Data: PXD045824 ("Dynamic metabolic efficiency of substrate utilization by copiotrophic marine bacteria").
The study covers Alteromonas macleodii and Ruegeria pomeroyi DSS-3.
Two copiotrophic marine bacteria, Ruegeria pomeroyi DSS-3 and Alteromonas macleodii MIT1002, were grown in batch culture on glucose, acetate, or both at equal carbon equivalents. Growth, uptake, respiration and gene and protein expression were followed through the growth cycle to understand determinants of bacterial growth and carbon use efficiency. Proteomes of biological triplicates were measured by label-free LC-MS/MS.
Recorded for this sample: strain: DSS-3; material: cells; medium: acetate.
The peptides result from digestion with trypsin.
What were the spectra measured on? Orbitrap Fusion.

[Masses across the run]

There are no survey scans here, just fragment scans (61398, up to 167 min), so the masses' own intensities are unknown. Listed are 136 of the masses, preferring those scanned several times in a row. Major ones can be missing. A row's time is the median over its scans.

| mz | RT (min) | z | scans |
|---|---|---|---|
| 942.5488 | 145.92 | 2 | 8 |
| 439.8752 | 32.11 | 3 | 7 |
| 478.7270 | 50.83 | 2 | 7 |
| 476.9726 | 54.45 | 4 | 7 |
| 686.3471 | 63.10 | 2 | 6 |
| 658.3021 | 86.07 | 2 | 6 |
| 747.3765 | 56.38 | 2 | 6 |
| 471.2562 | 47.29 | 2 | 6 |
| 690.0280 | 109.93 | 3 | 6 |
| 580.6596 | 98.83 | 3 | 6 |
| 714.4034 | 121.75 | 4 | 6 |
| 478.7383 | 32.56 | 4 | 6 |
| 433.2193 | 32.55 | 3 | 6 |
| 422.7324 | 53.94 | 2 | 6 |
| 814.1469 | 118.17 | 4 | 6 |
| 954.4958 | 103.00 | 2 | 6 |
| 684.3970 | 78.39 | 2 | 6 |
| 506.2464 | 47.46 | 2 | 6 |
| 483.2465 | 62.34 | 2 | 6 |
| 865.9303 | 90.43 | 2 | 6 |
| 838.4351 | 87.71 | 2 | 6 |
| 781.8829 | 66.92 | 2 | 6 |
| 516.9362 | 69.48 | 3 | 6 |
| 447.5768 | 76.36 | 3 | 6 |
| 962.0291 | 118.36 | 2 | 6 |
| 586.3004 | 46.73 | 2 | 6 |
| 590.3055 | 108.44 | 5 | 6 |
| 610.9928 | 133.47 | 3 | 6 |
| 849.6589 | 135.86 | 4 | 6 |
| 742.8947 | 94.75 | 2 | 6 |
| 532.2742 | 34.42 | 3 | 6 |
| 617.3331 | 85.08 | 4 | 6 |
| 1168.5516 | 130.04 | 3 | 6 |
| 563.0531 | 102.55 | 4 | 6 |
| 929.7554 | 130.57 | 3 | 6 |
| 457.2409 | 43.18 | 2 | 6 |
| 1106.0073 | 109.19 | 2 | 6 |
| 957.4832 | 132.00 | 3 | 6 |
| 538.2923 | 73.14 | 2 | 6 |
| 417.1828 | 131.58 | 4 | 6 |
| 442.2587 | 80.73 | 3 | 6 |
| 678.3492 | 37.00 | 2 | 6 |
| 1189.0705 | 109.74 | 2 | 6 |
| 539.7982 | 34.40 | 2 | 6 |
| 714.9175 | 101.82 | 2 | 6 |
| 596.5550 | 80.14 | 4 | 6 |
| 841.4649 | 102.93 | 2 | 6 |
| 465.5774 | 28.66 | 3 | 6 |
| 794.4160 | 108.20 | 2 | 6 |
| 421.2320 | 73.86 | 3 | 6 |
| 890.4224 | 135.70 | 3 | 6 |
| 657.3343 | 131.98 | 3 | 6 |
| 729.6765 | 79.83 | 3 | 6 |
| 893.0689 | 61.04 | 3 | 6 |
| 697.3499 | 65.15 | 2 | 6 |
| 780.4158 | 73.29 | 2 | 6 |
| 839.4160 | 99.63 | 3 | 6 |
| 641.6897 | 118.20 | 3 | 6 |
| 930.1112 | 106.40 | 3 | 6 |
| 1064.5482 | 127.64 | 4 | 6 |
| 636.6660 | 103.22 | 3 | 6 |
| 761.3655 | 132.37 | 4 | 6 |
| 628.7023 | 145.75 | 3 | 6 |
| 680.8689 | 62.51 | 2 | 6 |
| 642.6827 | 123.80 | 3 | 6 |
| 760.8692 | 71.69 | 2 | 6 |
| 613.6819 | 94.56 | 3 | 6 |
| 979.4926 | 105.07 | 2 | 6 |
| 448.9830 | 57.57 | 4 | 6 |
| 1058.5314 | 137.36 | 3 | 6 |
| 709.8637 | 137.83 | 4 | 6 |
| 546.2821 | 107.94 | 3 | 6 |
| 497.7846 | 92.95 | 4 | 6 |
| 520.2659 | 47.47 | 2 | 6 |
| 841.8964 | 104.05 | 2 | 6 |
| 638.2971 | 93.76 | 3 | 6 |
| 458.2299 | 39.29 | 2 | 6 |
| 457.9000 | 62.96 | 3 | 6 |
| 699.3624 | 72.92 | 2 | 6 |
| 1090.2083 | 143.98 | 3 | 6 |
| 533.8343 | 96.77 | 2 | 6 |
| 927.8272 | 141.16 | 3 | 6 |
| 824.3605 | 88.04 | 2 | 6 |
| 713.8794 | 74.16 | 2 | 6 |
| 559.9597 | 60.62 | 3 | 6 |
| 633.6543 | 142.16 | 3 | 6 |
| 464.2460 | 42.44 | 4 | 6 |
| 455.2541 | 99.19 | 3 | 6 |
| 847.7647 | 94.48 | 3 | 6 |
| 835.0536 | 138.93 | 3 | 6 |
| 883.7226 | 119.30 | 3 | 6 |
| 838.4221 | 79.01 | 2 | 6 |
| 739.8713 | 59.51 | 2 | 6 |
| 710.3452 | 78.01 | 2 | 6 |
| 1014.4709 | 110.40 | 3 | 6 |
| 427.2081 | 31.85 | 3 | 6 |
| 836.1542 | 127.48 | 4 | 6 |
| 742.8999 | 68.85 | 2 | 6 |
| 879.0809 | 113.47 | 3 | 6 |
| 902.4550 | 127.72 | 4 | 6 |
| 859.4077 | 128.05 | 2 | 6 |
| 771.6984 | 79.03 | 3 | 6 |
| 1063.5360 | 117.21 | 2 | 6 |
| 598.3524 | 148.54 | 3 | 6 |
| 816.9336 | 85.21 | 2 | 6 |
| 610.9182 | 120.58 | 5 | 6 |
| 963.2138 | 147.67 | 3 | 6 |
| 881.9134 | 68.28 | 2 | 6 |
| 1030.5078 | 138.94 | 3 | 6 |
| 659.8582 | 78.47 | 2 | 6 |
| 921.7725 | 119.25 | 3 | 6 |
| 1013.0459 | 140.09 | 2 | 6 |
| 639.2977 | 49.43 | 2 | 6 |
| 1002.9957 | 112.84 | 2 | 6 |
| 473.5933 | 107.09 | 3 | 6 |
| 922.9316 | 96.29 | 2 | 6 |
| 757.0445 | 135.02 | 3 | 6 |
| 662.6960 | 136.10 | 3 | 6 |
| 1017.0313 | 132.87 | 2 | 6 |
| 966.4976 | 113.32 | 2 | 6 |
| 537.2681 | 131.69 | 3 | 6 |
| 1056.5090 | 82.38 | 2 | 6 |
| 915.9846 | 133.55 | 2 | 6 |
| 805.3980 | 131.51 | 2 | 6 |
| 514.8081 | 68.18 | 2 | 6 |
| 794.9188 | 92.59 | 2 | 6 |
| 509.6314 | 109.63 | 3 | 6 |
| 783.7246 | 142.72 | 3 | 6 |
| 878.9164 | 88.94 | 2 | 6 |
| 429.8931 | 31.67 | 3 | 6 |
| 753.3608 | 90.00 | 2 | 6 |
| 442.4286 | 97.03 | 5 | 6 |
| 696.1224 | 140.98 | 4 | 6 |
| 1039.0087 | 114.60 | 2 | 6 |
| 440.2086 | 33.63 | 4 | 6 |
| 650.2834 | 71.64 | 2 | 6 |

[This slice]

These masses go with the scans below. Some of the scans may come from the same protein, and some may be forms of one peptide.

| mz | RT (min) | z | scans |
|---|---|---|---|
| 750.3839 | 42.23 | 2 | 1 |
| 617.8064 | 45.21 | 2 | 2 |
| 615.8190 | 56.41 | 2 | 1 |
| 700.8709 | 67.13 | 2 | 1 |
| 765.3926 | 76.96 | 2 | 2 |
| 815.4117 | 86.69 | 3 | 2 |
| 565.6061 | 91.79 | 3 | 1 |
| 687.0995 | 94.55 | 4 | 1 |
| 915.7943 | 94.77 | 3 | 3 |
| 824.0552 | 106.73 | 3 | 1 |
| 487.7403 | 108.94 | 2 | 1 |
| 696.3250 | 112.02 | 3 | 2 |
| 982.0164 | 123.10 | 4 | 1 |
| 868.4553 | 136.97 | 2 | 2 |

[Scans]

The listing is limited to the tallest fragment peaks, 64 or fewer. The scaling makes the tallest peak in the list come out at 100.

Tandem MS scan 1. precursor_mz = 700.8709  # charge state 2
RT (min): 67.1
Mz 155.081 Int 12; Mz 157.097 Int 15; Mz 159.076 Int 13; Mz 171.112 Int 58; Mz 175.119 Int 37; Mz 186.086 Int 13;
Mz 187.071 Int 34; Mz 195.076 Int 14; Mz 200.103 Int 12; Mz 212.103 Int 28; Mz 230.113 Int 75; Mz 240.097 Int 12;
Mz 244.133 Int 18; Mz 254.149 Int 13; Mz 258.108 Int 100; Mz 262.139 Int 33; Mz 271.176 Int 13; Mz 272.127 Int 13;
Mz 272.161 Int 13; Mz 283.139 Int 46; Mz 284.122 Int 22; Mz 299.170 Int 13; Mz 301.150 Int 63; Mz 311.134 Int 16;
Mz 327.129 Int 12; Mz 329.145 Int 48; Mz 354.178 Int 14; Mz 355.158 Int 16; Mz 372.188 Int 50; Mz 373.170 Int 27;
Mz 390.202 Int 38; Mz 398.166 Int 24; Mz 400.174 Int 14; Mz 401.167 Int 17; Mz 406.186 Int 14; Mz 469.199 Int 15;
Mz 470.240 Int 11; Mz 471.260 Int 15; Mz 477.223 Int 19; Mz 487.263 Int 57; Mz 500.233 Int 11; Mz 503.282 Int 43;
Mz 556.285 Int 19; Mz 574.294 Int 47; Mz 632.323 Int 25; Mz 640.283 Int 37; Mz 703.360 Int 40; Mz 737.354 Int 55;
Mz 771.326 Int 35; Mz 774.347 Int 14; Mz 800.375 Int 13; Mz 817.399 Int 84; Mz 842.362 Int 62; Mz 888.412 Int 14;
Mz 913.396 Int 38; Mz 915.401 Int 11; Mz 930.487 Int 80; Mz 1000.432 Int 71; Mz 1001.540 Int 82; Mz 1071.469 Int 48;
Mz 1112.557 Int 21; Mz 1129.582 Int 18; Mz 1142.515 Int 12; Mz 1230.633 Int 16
ID: VATQALNAELQDK
Confidence: 99%
Ions assigned: 171.112 (b2), 254.149 (b3-18), 262.139 (y2), 272.161 (b3), 283.139 (ATQ-18 internal), 299.170 (ALN internal), 301.150 (ATQ internal), 372.188 (y3-18), 373.170 (y3-17), 390.202 (y3), 471.260 (b5), 503.282 (y4), 556.285 (y10-18^2), 632.323 (y5), 703.360 (y6), 800.375 (y7-17), 817.399 (y7), 930.487 (y8), 1112.557 (y10-17), 1129.582 (y10), 1230.633 (y11)

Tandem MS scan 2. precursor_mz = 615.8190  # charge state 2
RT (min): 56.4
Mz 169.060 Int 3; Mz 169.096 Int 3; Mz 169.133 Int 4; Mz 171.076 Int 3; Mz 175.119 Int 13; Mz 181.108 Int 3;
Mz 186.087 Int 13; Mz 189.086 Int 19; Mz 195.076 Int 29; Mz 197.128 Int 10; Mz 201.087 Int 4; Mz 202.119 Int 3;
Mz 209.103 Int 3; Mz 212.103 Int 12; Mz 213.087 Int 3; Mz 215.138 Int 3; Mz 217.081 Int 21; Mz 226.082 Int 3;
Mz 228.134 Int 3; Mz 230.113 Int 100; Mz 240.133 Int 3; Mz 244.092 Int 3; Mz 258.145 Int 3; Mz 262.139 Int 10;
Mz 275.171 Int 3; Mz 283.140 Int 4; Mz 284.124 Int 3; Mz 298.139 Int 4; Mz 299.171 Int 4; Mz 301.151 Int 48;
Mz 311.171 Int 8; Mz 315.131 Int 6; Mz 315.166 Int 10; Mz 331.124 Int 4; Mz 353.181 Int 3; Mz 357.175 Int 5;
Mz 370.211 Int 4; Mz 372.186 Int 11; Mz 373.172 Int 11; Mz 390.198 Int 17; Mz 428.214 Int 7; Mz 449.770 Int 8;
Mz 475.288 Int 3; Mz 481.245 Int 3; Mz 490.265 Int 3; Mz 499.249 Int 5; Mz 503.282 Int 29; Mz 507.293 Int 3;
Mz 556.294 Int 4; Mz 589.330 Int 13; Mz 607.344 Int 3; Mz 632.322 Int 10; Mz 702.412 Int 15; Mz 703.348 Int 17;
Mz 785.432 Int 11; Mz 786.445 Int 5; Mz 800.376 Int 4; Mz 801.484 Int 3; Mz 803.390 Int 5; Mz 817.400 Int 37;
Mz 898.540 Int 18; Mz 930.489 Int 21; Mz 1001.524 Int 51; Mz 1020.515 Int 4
Relative to scan 1, this peptide measures about 170.10 Da lighter. Shared peaks include scan 1's y2, y3, y4, y5, y7 and y8. Shifted by that mass: scan 1's b5 to 301.151 (b3 here).
ID: TQALNAELQDK
Confidence: 99%
Ions assigned: 186.087 (NA internal), 201.087 (AE internal), 202.119 (a2), 212.103 (b2-18), 213.087 (b2-17), 228.134 (LN internal), 230.113 (b2), 244.092 (QD internal), 262.139 (y2), 283.140 (b3-18), 284.124 (b3-17), 299.171 (ALN internal), 301.151 (b3), 315.131 (NAE internal), 357.175 (LQD internal), 370.211 (ALNA internal), 372.186 (y3-18), 373.172 (y3-17), 390.198 (y3), 428.214 (LNAE internal), 503.282 (y4), 556.294 (y10-18^2), 632.322 (y5), 800.376 (y7-17), 817.400 (y7), 930.489 (y8), 1001.524 (y9)

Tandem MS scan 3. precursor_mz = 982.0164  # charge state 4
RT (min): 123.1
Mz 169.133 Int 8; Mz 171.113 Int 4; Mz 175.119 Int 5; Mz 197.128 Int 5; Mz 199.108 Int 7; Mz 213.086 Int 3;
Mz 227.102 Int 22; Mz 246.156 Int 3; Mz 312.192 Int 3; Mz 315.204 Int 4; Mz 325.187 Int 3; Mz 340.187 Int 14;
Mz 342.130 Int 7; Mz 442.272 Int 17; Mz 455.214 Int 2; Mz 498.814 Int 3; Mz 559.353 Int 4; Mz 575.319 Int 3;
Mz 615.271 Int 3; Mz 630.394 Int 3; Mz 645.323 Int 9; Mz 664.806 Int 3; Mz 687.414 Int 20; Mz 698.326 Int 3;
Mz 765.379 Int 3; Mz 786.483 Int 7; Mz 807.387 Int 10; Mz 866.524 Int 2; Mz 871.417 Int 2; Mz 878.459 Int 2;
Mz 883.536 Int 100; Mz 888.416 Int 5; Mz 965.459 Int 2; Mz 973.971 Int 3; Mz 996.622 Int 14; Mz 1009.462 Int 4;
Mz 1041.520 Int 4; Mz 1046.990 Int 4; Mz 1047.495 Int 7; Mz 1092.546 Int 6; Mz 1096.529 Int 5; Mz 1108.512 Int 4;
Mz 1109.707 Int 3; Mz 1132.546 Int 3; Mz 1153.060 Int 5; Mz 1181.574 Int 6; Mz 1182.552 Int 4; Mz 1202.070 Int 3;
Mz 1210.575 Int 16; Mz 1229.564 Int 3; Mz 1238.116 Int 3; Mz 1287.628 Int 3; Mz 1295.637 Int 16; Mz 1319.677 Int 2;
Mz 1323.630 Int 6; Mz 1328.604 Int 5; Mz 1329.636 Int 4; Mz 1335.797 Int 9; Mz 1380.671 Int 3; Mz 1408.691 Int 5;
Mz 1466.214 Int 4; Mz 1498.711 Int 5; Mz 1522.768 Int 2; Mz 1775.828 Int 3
ID: AVPGAYC[Carbamidomethyl]TLSHAGNVPVHNPGYVLDPEILPVGASILAR
Confidence: 90%
Ions assigned: 169.133 (VP-28 internal), 171.113 (b2), 175.119 (y1), 197.128 (VP internal), 199.108 (PE-28 internal), 213.086 (DP internal), 227.102 (PE internal), 246.156 (y2), 325.187 (b4), 340.187 (PEI internal), 342.130 (DPE internal), 442.272 (y9^2), 455.214 (LDPE internal), 498.814 (y10^2), 559.353 (y5), 630.394 (y6), 645.323 (PGYVLD internal), 687.414 (y7), 786.483 (y8), 883.536 (y9), 996.622 (y10), 1109.707 (y11), 1181.574 (b23^2), 1210.575 (b12-18), 1238.116 (b24^2), 1295.637 (b25^2), 1335.797 (y13), 1498.711 (b15)

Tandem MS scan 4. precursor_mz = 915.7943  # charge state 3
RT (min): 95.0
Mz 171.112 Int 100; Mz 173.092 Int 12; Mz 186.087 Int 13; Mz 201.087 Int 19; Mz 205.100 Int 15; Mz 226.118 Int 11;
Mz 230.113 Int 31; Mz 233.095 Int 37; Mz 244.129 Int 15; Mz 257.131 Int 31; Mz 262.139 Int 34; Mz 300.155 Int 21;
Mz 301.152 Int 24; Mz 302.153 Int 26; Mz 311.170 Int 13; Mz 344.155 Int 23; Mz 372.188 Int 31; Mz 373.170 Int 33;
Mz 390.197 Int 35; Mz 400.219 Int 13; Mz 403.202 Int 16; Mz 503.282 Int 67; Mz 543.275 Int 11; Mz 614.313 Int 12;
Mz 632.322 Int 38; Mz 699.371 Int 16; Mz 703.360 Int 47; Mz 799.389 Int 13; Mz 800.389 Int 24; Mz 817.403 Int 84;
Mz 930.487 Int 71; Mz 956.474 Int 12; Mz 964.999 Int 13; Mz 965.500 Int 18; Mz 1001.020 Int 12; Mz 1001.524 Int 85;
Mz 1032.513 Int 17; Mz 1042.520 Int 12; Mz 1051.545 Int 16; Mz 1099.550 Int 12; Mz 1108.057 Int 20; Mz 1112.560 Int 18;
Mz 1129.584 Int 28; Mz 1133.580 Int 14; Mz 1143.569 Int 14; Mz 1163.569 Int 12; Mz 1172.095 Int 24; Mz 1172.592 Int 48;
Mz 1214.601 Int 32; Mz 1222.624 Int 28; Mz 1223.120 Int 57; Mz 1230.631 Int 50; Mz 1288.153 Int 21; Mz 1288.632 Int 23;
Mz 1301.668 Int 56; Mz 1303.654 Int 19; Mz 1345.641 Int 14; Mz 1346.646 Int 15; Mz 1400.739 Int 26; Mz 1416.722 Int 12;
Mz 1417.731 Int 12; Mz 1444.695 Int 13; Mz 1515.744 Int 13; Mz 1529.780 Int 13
Relative to scan 1, this peptide measures about 1344.63 Da heavier. The peaks in common include that scan's y2, y3, y4, y5, y6, y8, y10 and y11. Moved by the same mass: that scan's b2 to 1515.744 (b16 here).
ID: AVMTGANTAGVDKEVATQALNAELQDK
Confidence: 99%
Ions assigned: 171.112 (b2), 173.092 (TA internal), 186.087 (AN internal), 201.087 (AE internal), 205.100 (MT-28 internal), 230.113 (TQ internal), 233.095 (MT internal), 244.129 (y2-18), 262.139 (y2), 300.155 (EVA internal), 301.152 (ATQ internal), 302.153 (b3), 344.155 (TGAN internal), 372.188 (y3-18), 373.170 (y3-17), 390.197 (y3), 400.219 (GVDK internal), 403.202 (b4), 503.282 (y4), 614.313 (y5-18), 632.322 (y5), 703.360 (y6), 930.487 (y8), 956.474 (b20-17^2), 964.999 (b20^2), 965.500 (b20^2 iso1), 1001.524 (y9), 1042.520 (y20-17^2), 1099.550 (y21-17^2), 1108.057 (y21^2), 1112.560 (y10-17), 1129.584 (y10), 1143.569 (y22^2), 1163.569 (y23-17^2), 1172.095 (y23^2), 1172.592 (y23^2 iso1), 1222.624 (y24^2), 1223.120 (y24^2 iso1), 1230.631 (y11), 1301.668 (y12), 1345.641 (b14), 1346.646 (b14 iso1), 1400.739 (y13), 1416.722 (a15), 1417.731 (a15 iso1), 1444.695 (b15), 1515.744 (b16), 1529.780 (y14)

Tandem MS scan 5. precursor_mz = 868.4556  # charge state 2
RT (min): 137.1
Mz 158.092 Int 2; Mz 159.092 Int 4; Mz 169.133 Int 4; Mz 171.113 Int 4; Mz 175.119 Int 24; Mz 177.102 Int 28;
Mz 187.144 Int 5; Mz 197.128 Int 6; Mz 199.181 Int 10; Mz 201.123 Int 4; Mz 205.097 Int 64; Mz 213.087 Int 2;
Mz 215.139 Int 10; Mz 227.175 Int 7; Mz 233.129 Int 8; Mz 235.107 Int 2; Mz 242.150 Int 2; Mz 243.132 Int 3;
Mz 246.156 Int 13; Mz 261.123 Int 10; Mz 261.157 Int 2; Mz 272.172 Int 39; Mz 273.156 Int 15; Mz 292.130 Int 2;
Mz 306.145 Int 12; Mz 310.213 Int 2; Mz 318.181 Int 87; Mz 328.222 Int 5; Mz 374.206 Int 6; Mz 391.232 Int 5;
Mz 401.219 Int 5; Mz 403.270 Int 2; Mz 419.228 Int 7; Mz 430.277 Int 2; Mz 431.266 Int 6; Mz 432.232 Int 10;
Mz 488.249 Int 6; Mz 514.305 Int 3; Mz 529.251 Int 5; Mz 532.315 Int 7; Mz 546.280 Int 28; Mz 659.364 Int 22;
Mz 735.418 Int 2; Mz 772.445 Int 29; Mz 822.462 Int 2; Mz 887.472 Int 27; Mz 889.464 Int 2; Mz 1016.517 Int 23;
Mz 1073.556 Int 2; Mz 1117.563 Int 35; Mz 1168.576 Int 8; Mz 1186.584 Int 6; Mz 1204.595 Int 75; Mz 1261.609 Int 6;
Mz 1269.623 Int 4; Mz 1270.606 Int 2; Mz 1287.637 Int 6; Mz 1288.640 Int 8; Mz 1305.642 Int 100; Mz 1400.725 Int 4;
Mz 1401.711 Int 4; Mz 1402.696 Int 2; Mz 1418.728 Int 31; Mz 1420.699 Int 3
ID: GFLLTSTEDIINWAR
Confidence: 99%
Ions assigned: 158.092 (y1-17), 159.092 (imm. W), 175.119 (y1), 177.102 (a2), 187.144 (LT-28 internal), 197.128 (LT-18 internal), 199.181 (LL-28 internal), 205.097 (b2), 215.139 (LT internal), 227.175 (LL internal), 246.156 (y2), 310.213 (LLT-18 internal), 318.181 (b3), 328.222 (LLT internal), 403.270 (a4), 431.266 (b4), 432.232 (y3), 514.305 (b5-18), 529.251 (y4-17), 532.315 (b5), 546.280 (y4), 659.364 (y5), 772.445 (y6), 887.472 (y7), 1016.517 (y8), 1117.563 (y9), 1186.584 (y10-18), 1204.595 (y10), 1287.637 (b12-17), 1288.640 (b12-17 iso1), 1305.642 (y11), 1400.725 (y12-18), 1401.711 (y12-17), 1418.728 (y12)

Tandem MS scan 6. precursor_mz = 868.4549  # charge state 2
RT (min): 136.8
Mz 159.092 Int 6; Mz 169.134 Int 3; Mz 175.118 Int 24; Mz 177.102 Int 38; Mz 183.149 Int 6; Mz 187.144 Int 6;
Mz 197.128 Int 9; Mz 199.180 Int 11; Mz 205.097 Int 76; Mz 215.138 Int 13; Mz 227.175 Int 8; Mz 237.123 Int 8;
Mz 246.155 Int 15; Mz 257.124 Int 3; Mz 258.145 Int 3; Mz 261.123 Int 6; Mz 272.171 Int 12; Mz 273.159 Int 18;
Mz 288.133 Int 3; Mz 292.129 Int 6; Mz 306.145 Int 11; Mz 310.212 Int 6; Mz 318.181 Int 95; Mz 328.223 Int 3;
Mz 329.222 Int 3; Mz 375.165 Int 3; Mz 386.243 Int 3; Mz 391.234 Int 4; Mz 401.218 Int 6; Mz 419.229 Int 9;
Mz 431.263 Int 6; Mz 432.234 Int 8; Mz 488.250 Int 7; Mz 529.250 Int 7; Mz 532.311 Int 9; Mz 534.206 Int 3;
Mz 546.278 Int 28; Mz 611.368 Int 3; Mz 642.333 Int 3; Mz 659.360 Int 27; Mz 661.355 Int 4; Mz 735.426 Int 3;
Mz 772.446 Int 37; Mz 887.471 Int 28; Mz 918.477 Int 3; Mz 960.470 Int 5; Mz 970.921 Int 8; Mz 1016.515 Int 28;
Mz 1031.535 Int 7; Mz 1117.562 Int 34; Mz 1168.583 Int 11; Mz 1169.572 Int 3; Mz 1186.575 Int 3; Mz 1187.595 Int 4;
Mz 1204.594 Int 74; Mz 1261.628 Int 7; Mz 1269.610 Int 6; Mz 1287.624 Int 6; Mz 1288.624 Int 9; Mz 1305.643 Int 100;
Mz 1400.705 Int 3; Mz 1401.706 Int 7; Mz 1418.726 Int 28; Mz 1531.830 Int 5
Same precursor as scan 5 and at about the same time. Recurring here: that scan's y5, y6, y7, y8, y9, y10, y11 and y12.
ID: GFLLTSTEDIINWAR
Confidence: 99%
Ions assigned: 159.092 (imm. W), 175.118 (y1), 177.102 (a2), 187.144 (LT-28 internal), 197.128 (LT-18 internal), 199.180 (LL-28 internal), 205.097 (b2), 215.138 (LT internal), 227.175 (LL internal), 246.155 (y2), 310.212 (LLT-18 internal), 318.181 (b3), 328.223 (LLT internal), 431.263 (b4), 432.234 (y3), 529.250 (y4-17), 532.311 (b5), 546.278 (y4), 642.333 (y5-17), 659.360 (y5), 772.446 (y6), 887.471 (y7), 1016.515 (y8), 1117.562 (y9), 1186.575 (y10-18), 1204.594 (y10), 1288.624 (y11-17), 1305.643 (y11), 1400.705 (y12-18), 1401.706 (y12-17), 1418.726 (y12)

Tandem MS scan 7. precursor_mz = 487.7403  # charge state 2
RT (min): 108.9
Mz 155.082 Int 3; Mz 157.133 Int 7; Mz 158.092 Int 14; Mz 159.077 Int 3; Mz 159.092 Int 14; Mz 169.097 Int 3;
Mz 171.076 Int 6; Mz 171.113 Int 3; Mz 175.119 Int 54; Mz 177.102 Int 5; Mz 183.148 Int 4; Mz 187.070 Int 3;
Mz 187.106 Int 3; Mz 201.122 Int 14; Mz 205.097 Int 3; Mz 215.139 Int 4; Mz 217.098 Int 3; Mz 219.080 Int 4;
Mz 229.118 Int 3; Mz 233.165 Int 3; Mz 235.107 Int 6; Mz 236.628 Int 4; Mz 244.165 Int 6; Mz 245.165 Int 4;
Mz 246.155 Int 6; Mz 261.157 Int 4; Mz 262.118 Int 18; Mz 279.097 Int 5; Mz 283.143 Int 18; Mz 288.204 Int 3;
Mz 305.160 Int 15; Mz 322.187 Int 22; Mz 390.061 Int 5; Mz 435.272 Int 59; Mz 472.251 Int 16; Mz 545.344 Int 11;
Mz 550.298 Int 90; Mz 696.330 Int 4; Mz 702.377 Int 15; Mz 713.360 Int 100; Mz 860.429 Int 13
ID: GGFYDIFR
Confidence: 99%
Ions assigned: 158.092 (y1-17), 175.119 (y1), 177.102 (GF-28 internal), 201.122 (DI-28 internal), 205.097 (GF internal), 229.118 (DI internal), 233.165 (IF-28 internal), 261.157 (IF internal), 262.118 (b3), 279.097 (YD internal), 305.160 (y2-17), 322.187 (y2), 435.272 (y3), 550.298 (y4), 696.330 (y5-17), 713.360 (y5), 860.429 (y6)

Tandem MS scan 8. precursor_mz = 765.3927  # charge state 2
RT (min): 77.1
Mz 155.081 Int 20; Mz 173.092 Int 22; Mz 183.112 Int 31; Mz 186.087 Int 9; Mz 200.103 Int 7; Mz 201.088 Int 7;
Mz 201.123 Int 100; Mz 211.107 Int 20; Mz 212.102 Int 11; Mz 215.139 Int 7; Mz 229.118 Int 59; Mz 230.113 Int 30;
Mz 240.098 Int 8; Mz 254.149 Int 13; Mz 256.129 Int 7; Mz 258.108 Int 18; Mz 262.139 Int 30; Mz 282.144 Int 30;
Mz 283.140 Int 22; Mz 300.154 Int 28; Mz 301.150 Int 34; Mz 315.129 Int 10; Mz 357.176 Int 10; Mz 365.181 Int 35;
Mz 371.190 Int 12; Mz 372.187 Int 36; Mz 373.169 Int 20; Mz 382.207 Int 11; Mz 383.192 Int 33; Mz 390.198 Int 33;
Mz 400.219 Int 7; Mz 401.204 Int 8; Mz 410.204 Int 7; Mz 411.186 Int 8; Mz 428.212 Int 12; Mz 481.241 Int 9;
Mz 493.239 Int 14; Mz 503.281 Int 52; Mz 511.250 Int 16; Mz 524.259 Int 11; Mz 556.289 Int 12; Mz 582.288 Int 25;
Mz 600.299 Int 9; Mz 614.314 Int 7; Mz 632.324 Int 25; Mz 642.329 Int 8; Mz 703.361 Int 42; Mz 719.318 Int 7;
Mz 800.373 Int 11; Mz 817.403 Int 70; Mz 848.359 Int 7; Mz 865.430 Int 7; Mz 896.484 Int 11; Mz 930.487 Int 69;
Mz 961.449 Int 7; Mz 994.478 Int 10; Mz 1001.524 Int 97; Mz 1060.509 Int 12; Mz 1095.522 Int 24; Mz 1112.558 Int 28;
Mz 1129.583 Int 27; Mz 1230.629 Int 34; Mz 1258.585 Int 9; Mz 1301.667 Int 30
Against scan 1, the neutral mass is about 129.04 Da heavier. Recurring here: that scan's y3, y4, y5, y6, y7, y8, y10 and y11. Moved by the same mass: scan 1's b2 to 300.154 (b3 here), b3 to 401.204 (b4 here), b5 to 600.299 (b6 here).
ID: EVATQALNAELQDK
Confidence: 99%
Ions assigned: 186.087 (NA internal), 200.103 (QA internal), 201.088 (AE internal), 201.123 (a2), 211.107 (b2-18), 212.102 (TQ-18 internal), 229.118 (b2), 230.113 (TQ internal), 262.139 (y2), 282.144 (b3-18), 283.140 (ATQ-18 internal), 300.154 (b3), 301.150 (ATQ internal), 315.129 (NAE internal), 357.176 (LQD internal), 371.190 (ELQ internal), 372.187 (y3-18), 373.169 (y3-17), 383.192 (b4-18), 390.198 (y3), 400.219 (VATQ internal), 401.204 (b4), 428.212 (LNAE internal), 503.281 (y4), 511.250 (b5-18), 556.289 (y10-18^2), 582.288 (b6-18), 600.299 (b6), 614.314 (y5-18), 632.324 (y5), 642.329 (y12-18^2), 703.361 (y6), 800.373 (y7-17), 817.403 (y7), 930.487 (y8), 1001.524 (y9), 1112.558 (y10-17), 1129.583 (y10), 1230.629 (y11), 1301.667 (y12)
Another precursor seems to contribute: ATTYTENQVWYR [z=2] - 173.092 (b2), 524.259 (y3), 865.430 (y6), 994.478 (y7), 1095.522 (y8), 1258.585 (y9)

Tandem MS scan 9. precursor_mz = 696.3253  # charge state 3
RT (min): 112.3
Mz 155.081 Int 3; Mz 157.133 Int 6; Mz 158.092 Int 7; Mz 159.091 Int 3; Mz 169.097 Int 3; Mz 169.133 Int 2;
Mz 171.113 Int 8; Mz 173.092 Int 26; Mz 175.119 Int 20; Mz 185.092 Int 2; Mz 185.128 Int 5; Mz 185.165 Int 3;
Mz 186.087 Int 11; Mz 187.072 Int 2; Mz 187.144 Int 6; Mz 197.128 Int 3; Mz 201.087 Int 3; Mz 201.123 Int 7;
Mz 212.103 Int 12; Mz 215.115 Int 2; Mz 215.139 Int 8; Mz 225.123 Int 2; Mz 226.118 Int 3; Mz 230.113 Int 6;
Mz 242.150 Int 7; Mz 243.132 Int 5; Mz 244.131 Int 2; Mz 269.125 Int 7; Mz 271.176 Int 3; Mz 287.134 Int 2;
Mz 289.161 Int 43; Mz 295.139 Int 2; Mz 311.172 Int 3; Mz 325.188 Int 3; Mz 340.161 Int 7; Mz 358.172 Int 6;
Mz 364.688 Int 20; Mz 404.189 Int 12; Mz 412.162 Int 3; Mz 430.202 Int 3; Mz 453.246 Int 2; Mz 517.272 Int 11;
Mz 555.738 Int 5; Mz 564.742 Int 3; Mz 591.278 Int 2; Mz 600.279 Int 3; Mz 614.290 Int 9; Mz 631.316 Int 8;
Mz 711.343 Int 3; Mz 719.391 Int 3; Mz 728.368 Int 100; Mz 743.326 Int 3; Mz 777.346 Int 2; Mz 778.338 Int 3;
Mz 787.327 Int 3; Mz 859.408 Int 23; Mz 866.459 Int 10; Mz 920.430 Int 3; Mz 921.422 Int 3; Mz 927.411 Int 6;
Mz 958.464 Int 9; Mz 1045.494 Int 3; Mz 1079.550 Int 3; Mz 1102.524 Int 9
ID: not identified

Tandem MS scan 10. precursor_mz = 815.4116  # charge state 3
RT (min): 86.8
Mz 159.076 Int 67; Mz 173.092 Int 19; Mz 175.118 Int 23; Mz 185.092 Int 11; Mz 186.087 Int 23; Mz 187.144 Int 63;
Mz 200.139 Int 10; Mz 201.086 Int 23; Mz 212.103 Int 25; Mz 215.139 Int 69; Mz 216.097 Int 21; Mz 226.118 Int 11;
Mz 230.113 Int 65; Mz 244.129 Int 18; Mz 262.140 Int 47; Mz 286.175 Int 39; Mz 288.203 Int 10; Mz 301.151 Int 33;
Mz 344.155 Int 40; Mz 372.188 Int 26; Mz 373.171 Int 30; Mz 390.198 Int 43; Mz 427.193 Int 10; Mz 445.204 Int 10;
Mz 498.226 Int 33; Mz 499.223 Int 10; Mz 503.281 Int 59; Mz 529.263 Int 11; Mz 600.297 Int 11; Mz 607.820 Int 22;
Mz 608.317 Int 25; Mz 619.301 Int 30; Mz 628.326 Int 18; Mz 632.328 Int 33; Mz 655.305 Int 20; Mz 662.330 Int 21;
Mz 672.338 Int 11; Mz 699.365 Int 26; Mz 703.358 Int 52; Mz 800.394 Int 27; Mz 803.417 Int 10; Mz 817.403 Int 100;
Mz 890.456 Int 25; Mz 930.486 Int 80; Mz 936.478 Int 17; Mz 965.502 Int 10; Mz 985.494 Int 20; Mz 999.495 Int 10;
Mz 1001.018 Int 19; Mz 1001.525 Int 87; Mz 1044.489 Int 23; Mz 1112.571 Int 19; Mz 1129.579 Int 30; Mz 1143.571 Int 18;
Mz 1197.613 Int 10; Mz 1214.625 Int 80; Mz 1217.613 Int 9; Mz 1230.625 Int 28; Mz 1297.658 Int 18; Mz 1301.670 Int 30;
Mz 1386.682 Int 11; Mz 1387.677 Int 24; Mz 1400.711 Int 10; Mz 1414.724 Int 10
Relative to scan 4, the neutral mass is about 301.15 Da lighter. The peaks in common include scan 4's y5, y6, y8, y9, y10, y11, y12 and y13. Shifted by that mass: that scan's b14 to 1044.489 (b11 here), b15 to 1143.571 (b12 here).
ID: TGANTAGVDKEVATQALNAELQDK
Confidence: 99%
Ions assigned: 159.076 (b2), 173.092 (TA internal), 186.087 (AN internal), 201.086 (AE internal), 212.103 (b3-18), 216.097 (NT internal), 230.113 (b3), 244.129 (y2-18), 262.140 (y2), 301.151 (ATQ internal), 344.155 (b4), 372.188 (y3-18), 373.171 (y3-17), 390.198 (y3), 427.193 (b5-18), 445.204 (b5), 498.226 (b6-18), 499.223 (b6-17), 503.281 (y4), 632.328 (y5), 655.305 (b8-17), 672.338 (b8), 703.358 (y6), 817.403 (y7), 930.486 (y8), 936.478 (y17^2), 1001.525 (y9), 1044.489 (b11), 1112.571 (y10-17), 1129.579 (y10), 1143.571 (b12), 1230.625 (y11), 1297.658 (b14-18), 1301.670 (y12), 1400.711 (y13)

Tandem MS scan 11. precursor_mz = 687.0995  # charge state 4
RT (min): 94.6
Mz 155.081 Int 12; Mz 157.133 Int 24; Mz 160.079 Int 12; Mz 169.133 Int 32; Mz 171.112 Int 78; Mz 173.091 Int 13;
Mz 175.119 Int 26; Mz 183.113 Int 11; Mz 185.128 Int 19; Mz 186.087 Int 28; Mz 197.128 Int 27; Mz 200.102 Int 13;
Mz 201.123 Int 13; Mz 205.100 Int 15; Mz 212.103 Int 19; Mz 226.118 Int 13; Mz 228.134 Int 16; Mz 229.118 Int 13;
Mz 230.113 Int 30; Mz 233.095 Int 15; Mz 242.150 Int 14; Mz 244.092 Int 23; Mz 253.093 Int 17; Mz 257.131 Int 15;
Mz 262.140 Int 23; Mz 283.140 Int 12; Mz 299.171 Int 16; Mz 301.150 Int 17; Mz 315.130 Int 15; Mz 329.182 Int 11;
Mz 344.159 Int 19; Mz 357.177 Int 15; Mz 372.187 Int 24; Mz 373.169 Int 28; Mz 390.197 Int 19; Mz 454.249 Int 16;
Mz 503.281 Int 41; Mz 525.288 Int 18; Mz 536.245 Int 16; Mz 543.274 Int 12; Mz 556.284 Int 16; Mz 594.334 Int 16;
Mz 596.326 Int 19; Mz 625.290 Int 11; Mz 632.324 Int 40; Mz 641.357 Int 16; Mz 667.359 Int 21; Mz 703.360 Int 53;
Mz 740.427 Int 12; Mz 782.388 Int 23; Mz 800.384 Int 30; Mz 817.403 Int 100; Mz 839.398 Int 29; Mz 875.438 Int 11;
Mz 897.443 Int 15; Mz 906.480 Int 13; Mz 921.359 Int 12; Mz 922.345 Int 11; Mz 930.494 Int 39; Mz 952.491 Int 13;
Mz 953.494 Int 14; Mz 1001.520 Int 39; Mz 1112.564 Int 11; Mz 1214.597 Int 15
The same neutral mass as scan 4, in a different charge state and at about the same time. The peaks in common include that scan's b2, y2, y3, y4, y5, y6, y8 and y9.
ID: AVMTGANTAGVDKEVATQALNAELQDK
Confidence: 90%
Ions assigned: 155.081 (TA-18 internal), 171.112 (b2), 173.091 (TA internal), 186.087 (AN internal), 200.102 (QA internal), 201.123 (EV-28 internal), 205.100 (MT-28 internal), 212.103 (TQ-18 internal), 228.134 (LN internal), 229.118 (EV internal), 230.113 (TQ internal), 233.095 (MT internal), 242.150 (LQ internal), 244.092 (QD internal), 262.140 (y2), 283.140 (ATQ-18 internal), 299.171 (ALN internal), 301.150 (ATQ internal), 315.130 (NAE internal), 329.182 (TAGV internal), 357.177 (LQD internal), 372.187 (y3-18), 373.169 (y3-17), 390.197 (y3), 503.281 (y4), 556.284 (y10-18^2), 632.324 (y5), 703.360 (y6), 800.384 (y7-17), 930.494 (y8), 1001.520 (y9), 1112.564 (y10-17)
Another precursor seems to contribute: IAPVMDSEFDLGDAAAAHAR [z=3] - 175.119 (y1), 185.128 (b2), 454.249 (y4), 525.288 (y5), 596.326 (y6), 667.359 (y7), 782.388 (y8), 952.491 (y10), 1214.597 (y12)

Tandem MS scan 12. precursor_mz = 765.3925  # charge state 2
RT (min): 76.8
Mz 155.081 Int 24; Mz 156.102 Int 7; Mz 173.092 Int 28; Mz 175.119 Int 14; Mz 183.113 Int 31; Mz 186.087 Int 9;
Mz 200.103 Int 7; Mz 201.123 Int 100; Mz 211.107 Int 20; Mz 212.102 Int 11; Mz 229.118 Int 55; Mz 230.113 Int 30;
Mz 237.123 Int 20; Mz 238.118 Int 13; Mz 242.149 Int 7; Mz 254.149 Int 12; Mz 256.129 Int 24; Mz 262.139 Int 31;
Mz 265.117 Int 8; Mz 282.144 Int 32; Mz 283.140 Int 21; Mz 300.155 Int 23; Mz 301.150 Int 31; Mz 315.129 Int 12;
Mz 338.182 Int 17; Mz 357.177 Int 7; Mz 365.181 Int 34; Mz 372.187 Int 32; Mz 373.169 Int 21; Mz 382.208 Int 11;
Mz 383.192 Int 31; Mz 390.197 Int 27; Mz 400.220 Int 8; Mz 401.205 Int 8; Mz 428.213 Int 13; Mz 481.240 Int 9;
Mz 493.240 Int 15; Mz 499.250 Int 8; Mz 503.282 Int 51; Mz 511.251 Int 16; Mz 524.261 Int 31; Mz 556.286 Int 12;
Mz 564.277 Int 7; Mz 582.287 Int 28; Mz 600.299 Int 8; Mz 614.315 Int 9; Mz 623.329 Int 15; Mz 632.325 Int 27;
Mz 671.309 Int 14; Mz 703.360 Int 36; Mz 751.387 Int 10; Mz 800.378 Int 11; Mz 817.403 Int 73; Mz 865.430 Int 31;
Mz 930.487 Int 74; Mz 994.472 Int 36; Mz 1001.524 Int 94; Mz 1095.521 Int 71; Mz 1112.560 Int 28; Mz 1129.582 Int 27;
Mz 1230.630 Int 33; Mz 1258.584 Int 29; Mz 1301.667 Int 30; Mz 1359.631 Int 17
Same precursor as scan 8 and at about the same time. Recurring here: that scan's y5, y6, y7, y8, y9, y10, y11 and y12.
ID: EVATQALNAELQDK
Confidence: 99%
Ions assigned: 186.087 (NA internal), 200.103 (QA internal), 201.123 (a2), 211.107 (b2-18), 212.102 (TQ-18 internal), 229.118 (b2), 230.113 (TQ internal), 242.149 (LQ internal), 262.139 (y2), 282.144 (b3-18), 283.140 (ATQ-18 internal), 300.155 (b3), 301.150 (ATQ internal), 315.129 (NAE internal), 357.177 (LQD internal), 372.187 (y3-18), 373.169 (y3-17), 383.192 (b4-18), 390.197 (y3), 400.220 (VATQ internal), 401.205 (b4), 428.213 (LNAE internal), 503.282 (y4), 511.251 (b5-18), 556.286 (y10-18^2), 582.287 (b6-18), 600.299 (b6), 614.315 (y5-18), 632.325 (y5), 703.360 (y6), 800.378 (y7-17), 817.403 (y7), 930.487 (y8), 1001.524 (y9), 1112.560 (y10-17), 1129.582 (y10), 1230.630 (y11), 1301.667 (y12)
Another precursor seems to contribute: ATTYTENQVWYR [z=2] - 173.092 (b2), 175.119 (y1), 338.182 (y2), 524.261 (y3), 623.329 (y4), 751.387 (y5), 865.430 (y6), 994.472 (y7), 1095.521 (y8), 1258.584 (y9), 1359.631 (y10)

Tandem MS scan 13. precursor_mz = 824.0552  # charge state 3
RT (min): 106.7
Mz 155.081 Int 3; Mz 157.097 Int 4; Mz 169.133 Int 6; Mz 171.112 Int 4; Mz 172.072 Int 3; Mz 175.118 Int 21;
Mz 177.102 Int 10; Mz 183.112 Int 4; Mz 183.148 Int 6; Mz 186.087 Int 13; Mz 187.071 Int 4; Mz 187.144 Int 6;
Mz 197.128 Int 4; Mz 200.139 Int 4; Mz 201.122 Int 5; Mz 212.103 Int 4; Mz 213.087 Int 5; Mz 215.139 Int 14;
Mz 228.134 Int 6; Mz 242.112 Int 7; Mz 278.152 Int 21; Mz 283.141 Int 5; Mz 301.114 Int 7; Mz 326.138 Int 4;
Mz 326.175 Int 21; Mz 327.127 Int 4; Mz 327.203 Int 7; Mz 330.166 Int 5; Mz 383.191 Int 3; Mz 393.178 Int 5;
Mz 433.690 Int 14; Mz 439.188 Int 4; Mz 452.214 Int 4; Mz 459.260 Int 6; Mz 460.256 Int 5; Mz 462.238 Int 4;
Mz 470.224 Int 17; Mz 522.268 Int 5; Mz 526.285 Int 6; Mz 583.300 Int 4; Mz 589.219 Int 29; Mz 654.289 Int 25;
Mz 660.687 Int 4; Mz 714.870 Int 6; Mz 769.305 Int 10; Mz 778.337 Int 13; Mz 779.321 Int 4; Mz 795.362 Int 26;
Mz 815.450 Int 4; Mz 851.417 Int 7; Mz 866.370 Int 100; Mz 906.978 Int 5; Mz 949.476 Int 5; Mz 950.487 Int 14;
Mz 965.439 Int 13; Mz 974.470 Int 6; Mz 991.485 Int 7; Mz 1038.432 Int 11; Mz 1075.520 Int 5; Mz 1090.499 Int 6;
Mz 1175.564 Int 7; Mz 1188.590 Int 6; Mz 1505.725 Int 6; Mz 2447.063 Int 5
ID: SGPLDPNNPVTLDGQVPDGGFDMK
Confidence: 90%
Ions assigned: 155.081 (GP internal), 169.133 (PV-28 internal), 183.112 (VT-18 internal), 186.087 (GQ internal), 187.144 (TL-28 internal), 197.128 (PV internal), 200.139 (QV-28 internal), 201.122 (VT internal), 212.103 (PN internal), 213.087 (DP internal), 215.139 (TL internal), 228.134 (QV internal), 242.112 (b3), 278.152 (y2), 301.114 (DGQ internal), 327.127 (DPN internal), 330.166 (TLD internal), 383.191 (GPLD internal), 393.178 (y3), 433.690 (y8^2), 452.214 (b5-18), 470.224 (b5), 522.268 (PNNPV internal), 526.285 (PVTLD internal), 654.289 (y6), 769.305 (y7), 778.337 (b8-17), 795.362 (b8), 866.370 (y8), 965.439 (y9), 974.470 (b10-17), 991.485 (b10), 1075.520 (b11-17), 1188.590 (b12-17), 1505.725 (b15)

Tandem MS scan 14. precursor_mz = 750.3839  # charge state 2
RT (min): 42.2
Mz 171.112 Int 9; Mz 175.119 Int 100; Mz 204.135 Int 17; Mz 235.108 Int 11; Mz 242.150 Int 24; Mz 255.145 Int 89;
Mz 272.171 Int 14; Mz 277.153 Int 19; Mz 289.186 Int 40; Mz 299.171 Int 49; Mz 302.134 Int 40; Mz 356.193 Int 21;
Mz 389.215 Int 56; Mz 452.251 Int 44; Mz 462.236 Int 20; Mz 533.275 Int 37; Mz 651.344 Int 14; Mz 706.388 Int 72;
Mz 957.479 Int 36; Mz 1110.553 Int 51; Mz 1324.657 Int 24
ID: unassigned

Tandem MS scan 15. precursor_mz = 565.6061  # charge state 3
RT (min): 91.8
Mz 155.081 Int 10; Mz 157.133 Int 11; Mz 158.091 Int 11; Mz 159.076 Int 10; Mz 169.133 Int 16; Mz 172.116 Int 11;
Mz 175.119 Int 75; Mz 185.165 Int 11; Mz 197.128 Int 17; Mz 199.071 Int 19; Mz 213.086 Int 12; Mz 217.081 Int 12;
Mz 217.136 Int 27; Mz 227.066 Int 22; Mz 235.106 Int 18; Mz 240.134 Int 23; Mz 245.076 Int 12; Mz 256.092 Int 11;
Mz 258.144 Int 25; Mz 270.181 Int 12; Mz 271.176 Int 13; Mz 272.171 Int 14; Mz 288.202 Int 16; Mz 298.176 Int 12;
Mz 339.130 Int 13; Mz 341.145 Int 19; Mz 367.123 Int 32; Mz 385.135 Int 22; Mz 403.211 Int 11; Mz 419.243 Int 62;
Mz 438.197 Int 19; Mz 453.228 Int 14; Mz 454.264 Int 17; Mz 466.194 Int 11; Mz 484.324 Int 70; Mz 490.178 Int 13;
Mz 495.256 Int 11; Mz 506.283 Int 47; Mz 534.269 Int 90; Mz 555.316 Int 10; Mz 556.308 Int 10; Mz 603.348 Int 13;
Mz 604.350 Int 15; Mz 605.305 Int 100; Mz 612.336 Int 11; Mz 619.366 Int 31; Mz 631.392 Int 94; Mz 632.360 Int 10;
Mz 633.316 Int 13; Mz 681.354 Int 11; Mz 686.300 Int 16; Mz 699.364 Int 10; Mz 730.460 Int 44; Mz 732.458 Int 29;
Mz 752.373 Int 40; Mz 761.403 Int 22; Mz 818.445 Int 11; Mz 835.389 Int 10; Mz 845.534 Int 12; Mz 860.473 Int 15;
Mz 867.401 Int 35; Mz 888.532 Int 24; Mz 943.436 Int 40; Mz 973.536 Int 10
ID: KEPVTGSEDFADMLR
Confidence: 99%
Ions assigned: 158.091 (y1-17), 175.119 (y1), 240.134 (b2-18), 258.144 (b2), 271.176 (y2-17), 288.202 (y2), 298.176 (PVT internal), 419.243 (y3), 454.264 (b4), 534.269 (y4), 555.316 (b5), 605.305 (y5), 612.336 (b6), 681.354 (b7-18), 699.364 (b7), 752.373 (y6), 867.401 (y7), 943.436 (b9)
Another precursor seems to contribute: VGLVETLEAAK [z=2] - 270.181 (b3), 632.360 (y6), 761.403 (y7), 860.473 (y8)

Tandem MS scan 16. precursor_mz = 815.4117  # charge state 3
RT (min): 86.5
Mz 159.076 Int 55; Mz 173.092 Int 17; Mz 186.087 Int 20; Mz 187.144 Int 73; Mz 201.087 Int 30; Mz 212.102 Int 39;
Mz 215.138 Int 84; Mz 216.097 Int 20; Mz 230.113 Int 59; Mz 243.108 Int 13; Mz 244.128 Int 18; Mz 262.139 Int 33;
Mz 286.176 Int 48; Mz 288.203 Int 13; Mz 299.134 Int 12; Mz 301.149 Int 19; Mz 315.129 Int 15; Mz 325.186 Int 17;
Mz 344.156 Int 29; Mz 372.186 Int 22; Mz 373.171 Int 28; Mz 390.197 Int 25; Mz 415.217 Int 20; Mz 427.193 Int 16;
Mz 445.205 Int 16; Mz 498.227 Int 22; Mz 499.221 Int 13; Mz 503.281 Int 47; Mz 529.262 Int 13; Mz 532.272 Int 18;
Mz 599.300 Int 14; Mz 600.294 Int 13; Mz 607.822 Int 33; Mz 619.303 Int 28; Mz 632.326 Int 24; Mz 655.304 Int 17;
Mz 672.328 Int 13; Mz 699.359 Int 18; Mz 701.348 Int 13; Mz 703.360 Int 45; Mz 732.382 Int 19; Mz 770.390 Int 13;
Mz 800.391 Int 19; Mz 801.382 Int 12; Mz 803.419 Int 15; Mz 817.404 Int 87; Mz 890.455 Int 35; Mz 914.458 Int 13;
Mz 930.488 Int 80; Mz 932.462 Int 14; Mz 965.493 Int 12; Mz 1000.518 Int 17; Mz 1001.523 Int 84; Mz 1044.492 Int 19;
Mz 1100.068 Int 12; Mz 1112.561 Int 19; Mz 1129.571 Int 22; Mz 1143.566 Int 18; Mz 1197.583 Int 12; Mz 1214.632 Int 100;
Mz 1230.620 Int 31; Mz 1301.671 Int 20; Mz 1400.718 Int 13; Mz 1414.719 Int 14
Same precursor as scan 10 and at about the same time. The peaks in common include that scan's y5, y6, y7, y8, y9, y10, y11 and y12.
ID: TGANTAGVDKEVATQALNAELQDK
Confidence: 99%
Ions assigned: 159.076 (b2), 173.092 (TA internal), 186.087 (AN internal), 201.087 (AE internal), 212.102 (b3-18), 216.097 (NT internal), 230.113 (b3), 243.108 (GAN internal), 244.128 (y2-18), 262.139 (y2), 301.149 (ATQ internal), 315.129 (NAE internal), 344.156 (b4), 372.186 (y3-18), 373.171 (y3-17), 390.197 (y3), 427.193 (b5-18), 445.205 (b5), 498.227 (b6-18), 503.281 (y4), 632.326 (y5), 655.304 (b8-17), 672.328 (b8), 703.360 (y6), 817.404 (y7), 930.488 (y8), 1000.518 (y19^2), 1001.523 (y9), 1044.492 (b11), 1112.561 (y10-17), 1129.571 (y10), 1143.566 (b12), 1197.583 (b13-17), 1230.620 (y11), 1301.671 (y12)

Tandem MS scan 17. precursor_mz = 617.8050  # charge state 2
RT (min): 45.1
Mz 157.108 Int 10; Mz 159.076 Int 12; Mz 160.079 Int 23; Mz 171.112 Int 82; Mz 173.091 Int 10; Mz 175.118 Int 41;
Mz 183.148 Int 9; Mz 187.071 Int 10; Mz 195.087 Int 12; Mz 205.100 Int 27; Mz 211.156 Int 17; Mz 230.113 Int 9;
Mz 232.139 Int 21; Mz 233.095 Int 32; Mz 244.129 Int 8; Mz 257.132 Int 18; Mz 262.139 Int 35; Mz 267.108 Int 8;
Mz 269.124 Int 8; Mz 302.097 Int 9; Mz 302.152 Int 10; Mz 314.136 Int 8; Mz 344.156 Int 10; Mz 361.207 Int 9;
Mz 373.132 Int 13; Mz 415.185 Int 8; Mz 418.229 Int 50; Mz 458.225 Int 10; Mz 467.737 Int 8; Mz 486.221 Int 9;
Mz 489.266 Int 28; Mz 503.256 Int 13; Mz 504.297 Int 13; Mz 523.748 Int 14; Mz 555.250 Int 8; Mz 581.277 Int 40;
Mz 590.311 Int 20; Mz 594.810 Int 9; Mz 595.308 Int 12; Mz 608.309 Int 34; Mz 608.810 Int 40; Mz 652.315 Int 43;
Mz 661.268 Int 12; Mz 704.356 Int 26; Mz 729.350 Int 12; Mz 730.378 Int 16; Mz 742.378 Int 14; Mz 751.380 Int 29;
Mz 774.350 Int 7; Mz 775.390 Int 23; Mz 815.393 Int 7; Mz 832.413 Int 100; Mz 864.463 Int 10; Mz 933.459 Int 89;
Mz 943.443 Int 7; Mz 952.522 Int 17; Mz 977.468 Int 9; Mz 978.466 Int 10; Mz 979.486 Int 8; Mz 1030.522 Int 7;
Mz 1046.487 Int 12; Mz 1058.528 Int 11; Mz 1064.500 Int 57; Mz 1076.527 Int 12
Relative to scan 4, the neutral mass is about 1510.77 Da lighter. Recurring here: scan 4's b2, b3 and y2.
ID: AVMTGANTAGVDK
Confidence: 99%
Ions assigned: 159.076 (TG internal), 171.112 (b2), 173.091 (TA internal), 205.100 (MT-28 internal), 230.113 (TGA internal), 233.095 (MT internal), 244.129 (y2-18), 262.139 (y2), 302.152 (b3), 344.156 (TGAN internal), 361.207 (y3), 418.229 (y4), 458.225 (y10-18^2), 489.266 (y5), 523.748 (y11-18^2), 590.311 (y6), 704.356 (y7), 775.390 (y8), 815.393 (y9-17), 832.413 (y9), 933.459 (y10), 1046.487 (y11-18), 1064.500 (y11)
Another precursor seems to contribute: ADADLVAPHDGR [z=2] - 175.118 (y1), 187.071 (b2), 232.139 (y2), 373.132 (b4), 486.221 (b5), 581.277 (y5), 652.315 (y6), 751.380 (y7), 864.463 (y8), 979.486 (y9)

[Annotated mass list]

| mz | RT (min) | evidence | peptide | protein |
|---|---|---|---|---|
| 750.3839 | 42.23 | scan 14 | unknown | - |
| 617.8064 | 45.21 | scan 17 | AVMTGANTAGVDK | nuoB |
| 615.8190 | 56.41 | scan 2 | TQALNAELQDK | nuoB |
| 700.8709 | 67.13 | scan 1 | VATQALNAELQDK | nuoB |
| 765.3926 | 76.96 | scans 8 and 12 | EVATQALNAELQDK | nuoB |
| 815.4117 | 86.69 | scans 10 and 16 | TGANTAGVDKEVATQALNAELQDK | nuoB |
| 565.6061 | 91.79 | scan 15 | KEPVTGSEDFADMLR | Hippurate hydrolase (Q5LU44) |
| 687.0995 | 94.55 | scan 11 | AVMTGANTAGVDKEVATQALNAELQDK | nuoB |
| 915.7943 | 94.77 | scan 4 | AVMTGANTAGVDKEVATQALNAELQDK | nuoB |
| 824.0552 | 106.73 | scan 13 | SGPLDPNNPVTLDGQVPDGGFDMK | Uncharacterized protein (Q5LRZ3) |
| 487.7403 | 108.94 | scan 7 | GGFYDIFR | Uncharacterized protein (Q5LRZ3) |
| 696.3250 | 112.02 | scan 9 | unknown | - |
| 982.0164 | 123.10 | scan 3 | AVPGAYC[Carbamidomethyl]TLSHAGNVPVHNPGYVLDPEILPVGASILAR | Hippurate hydrolase (Q5LU44) |
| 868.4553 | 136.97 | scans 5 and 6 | GFLLTSTEDIINWAR | nuoB |

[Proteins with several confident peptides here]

- Scans 1, 2, 4, 5, 6, 8, 10, 11, 12, 16 and 17: 7 peptides of NADH-quinone oxidoreductase subunit B (nuoB, Q5LPR4). These scans cover residues 2-43 of its 177 residues.
- Scans 3 and 15: 2 peptides of Hippurate hydrolase (SPO1214, Q5LU44). These scans cover residues 327-379 of its 389 residues.
- Scans 7 and 13: 2 peptides of Uncharacterized protein (SPO1977, Q5LRZ3). These scans cover residues 258-265 and 316-339 of its 351 residues.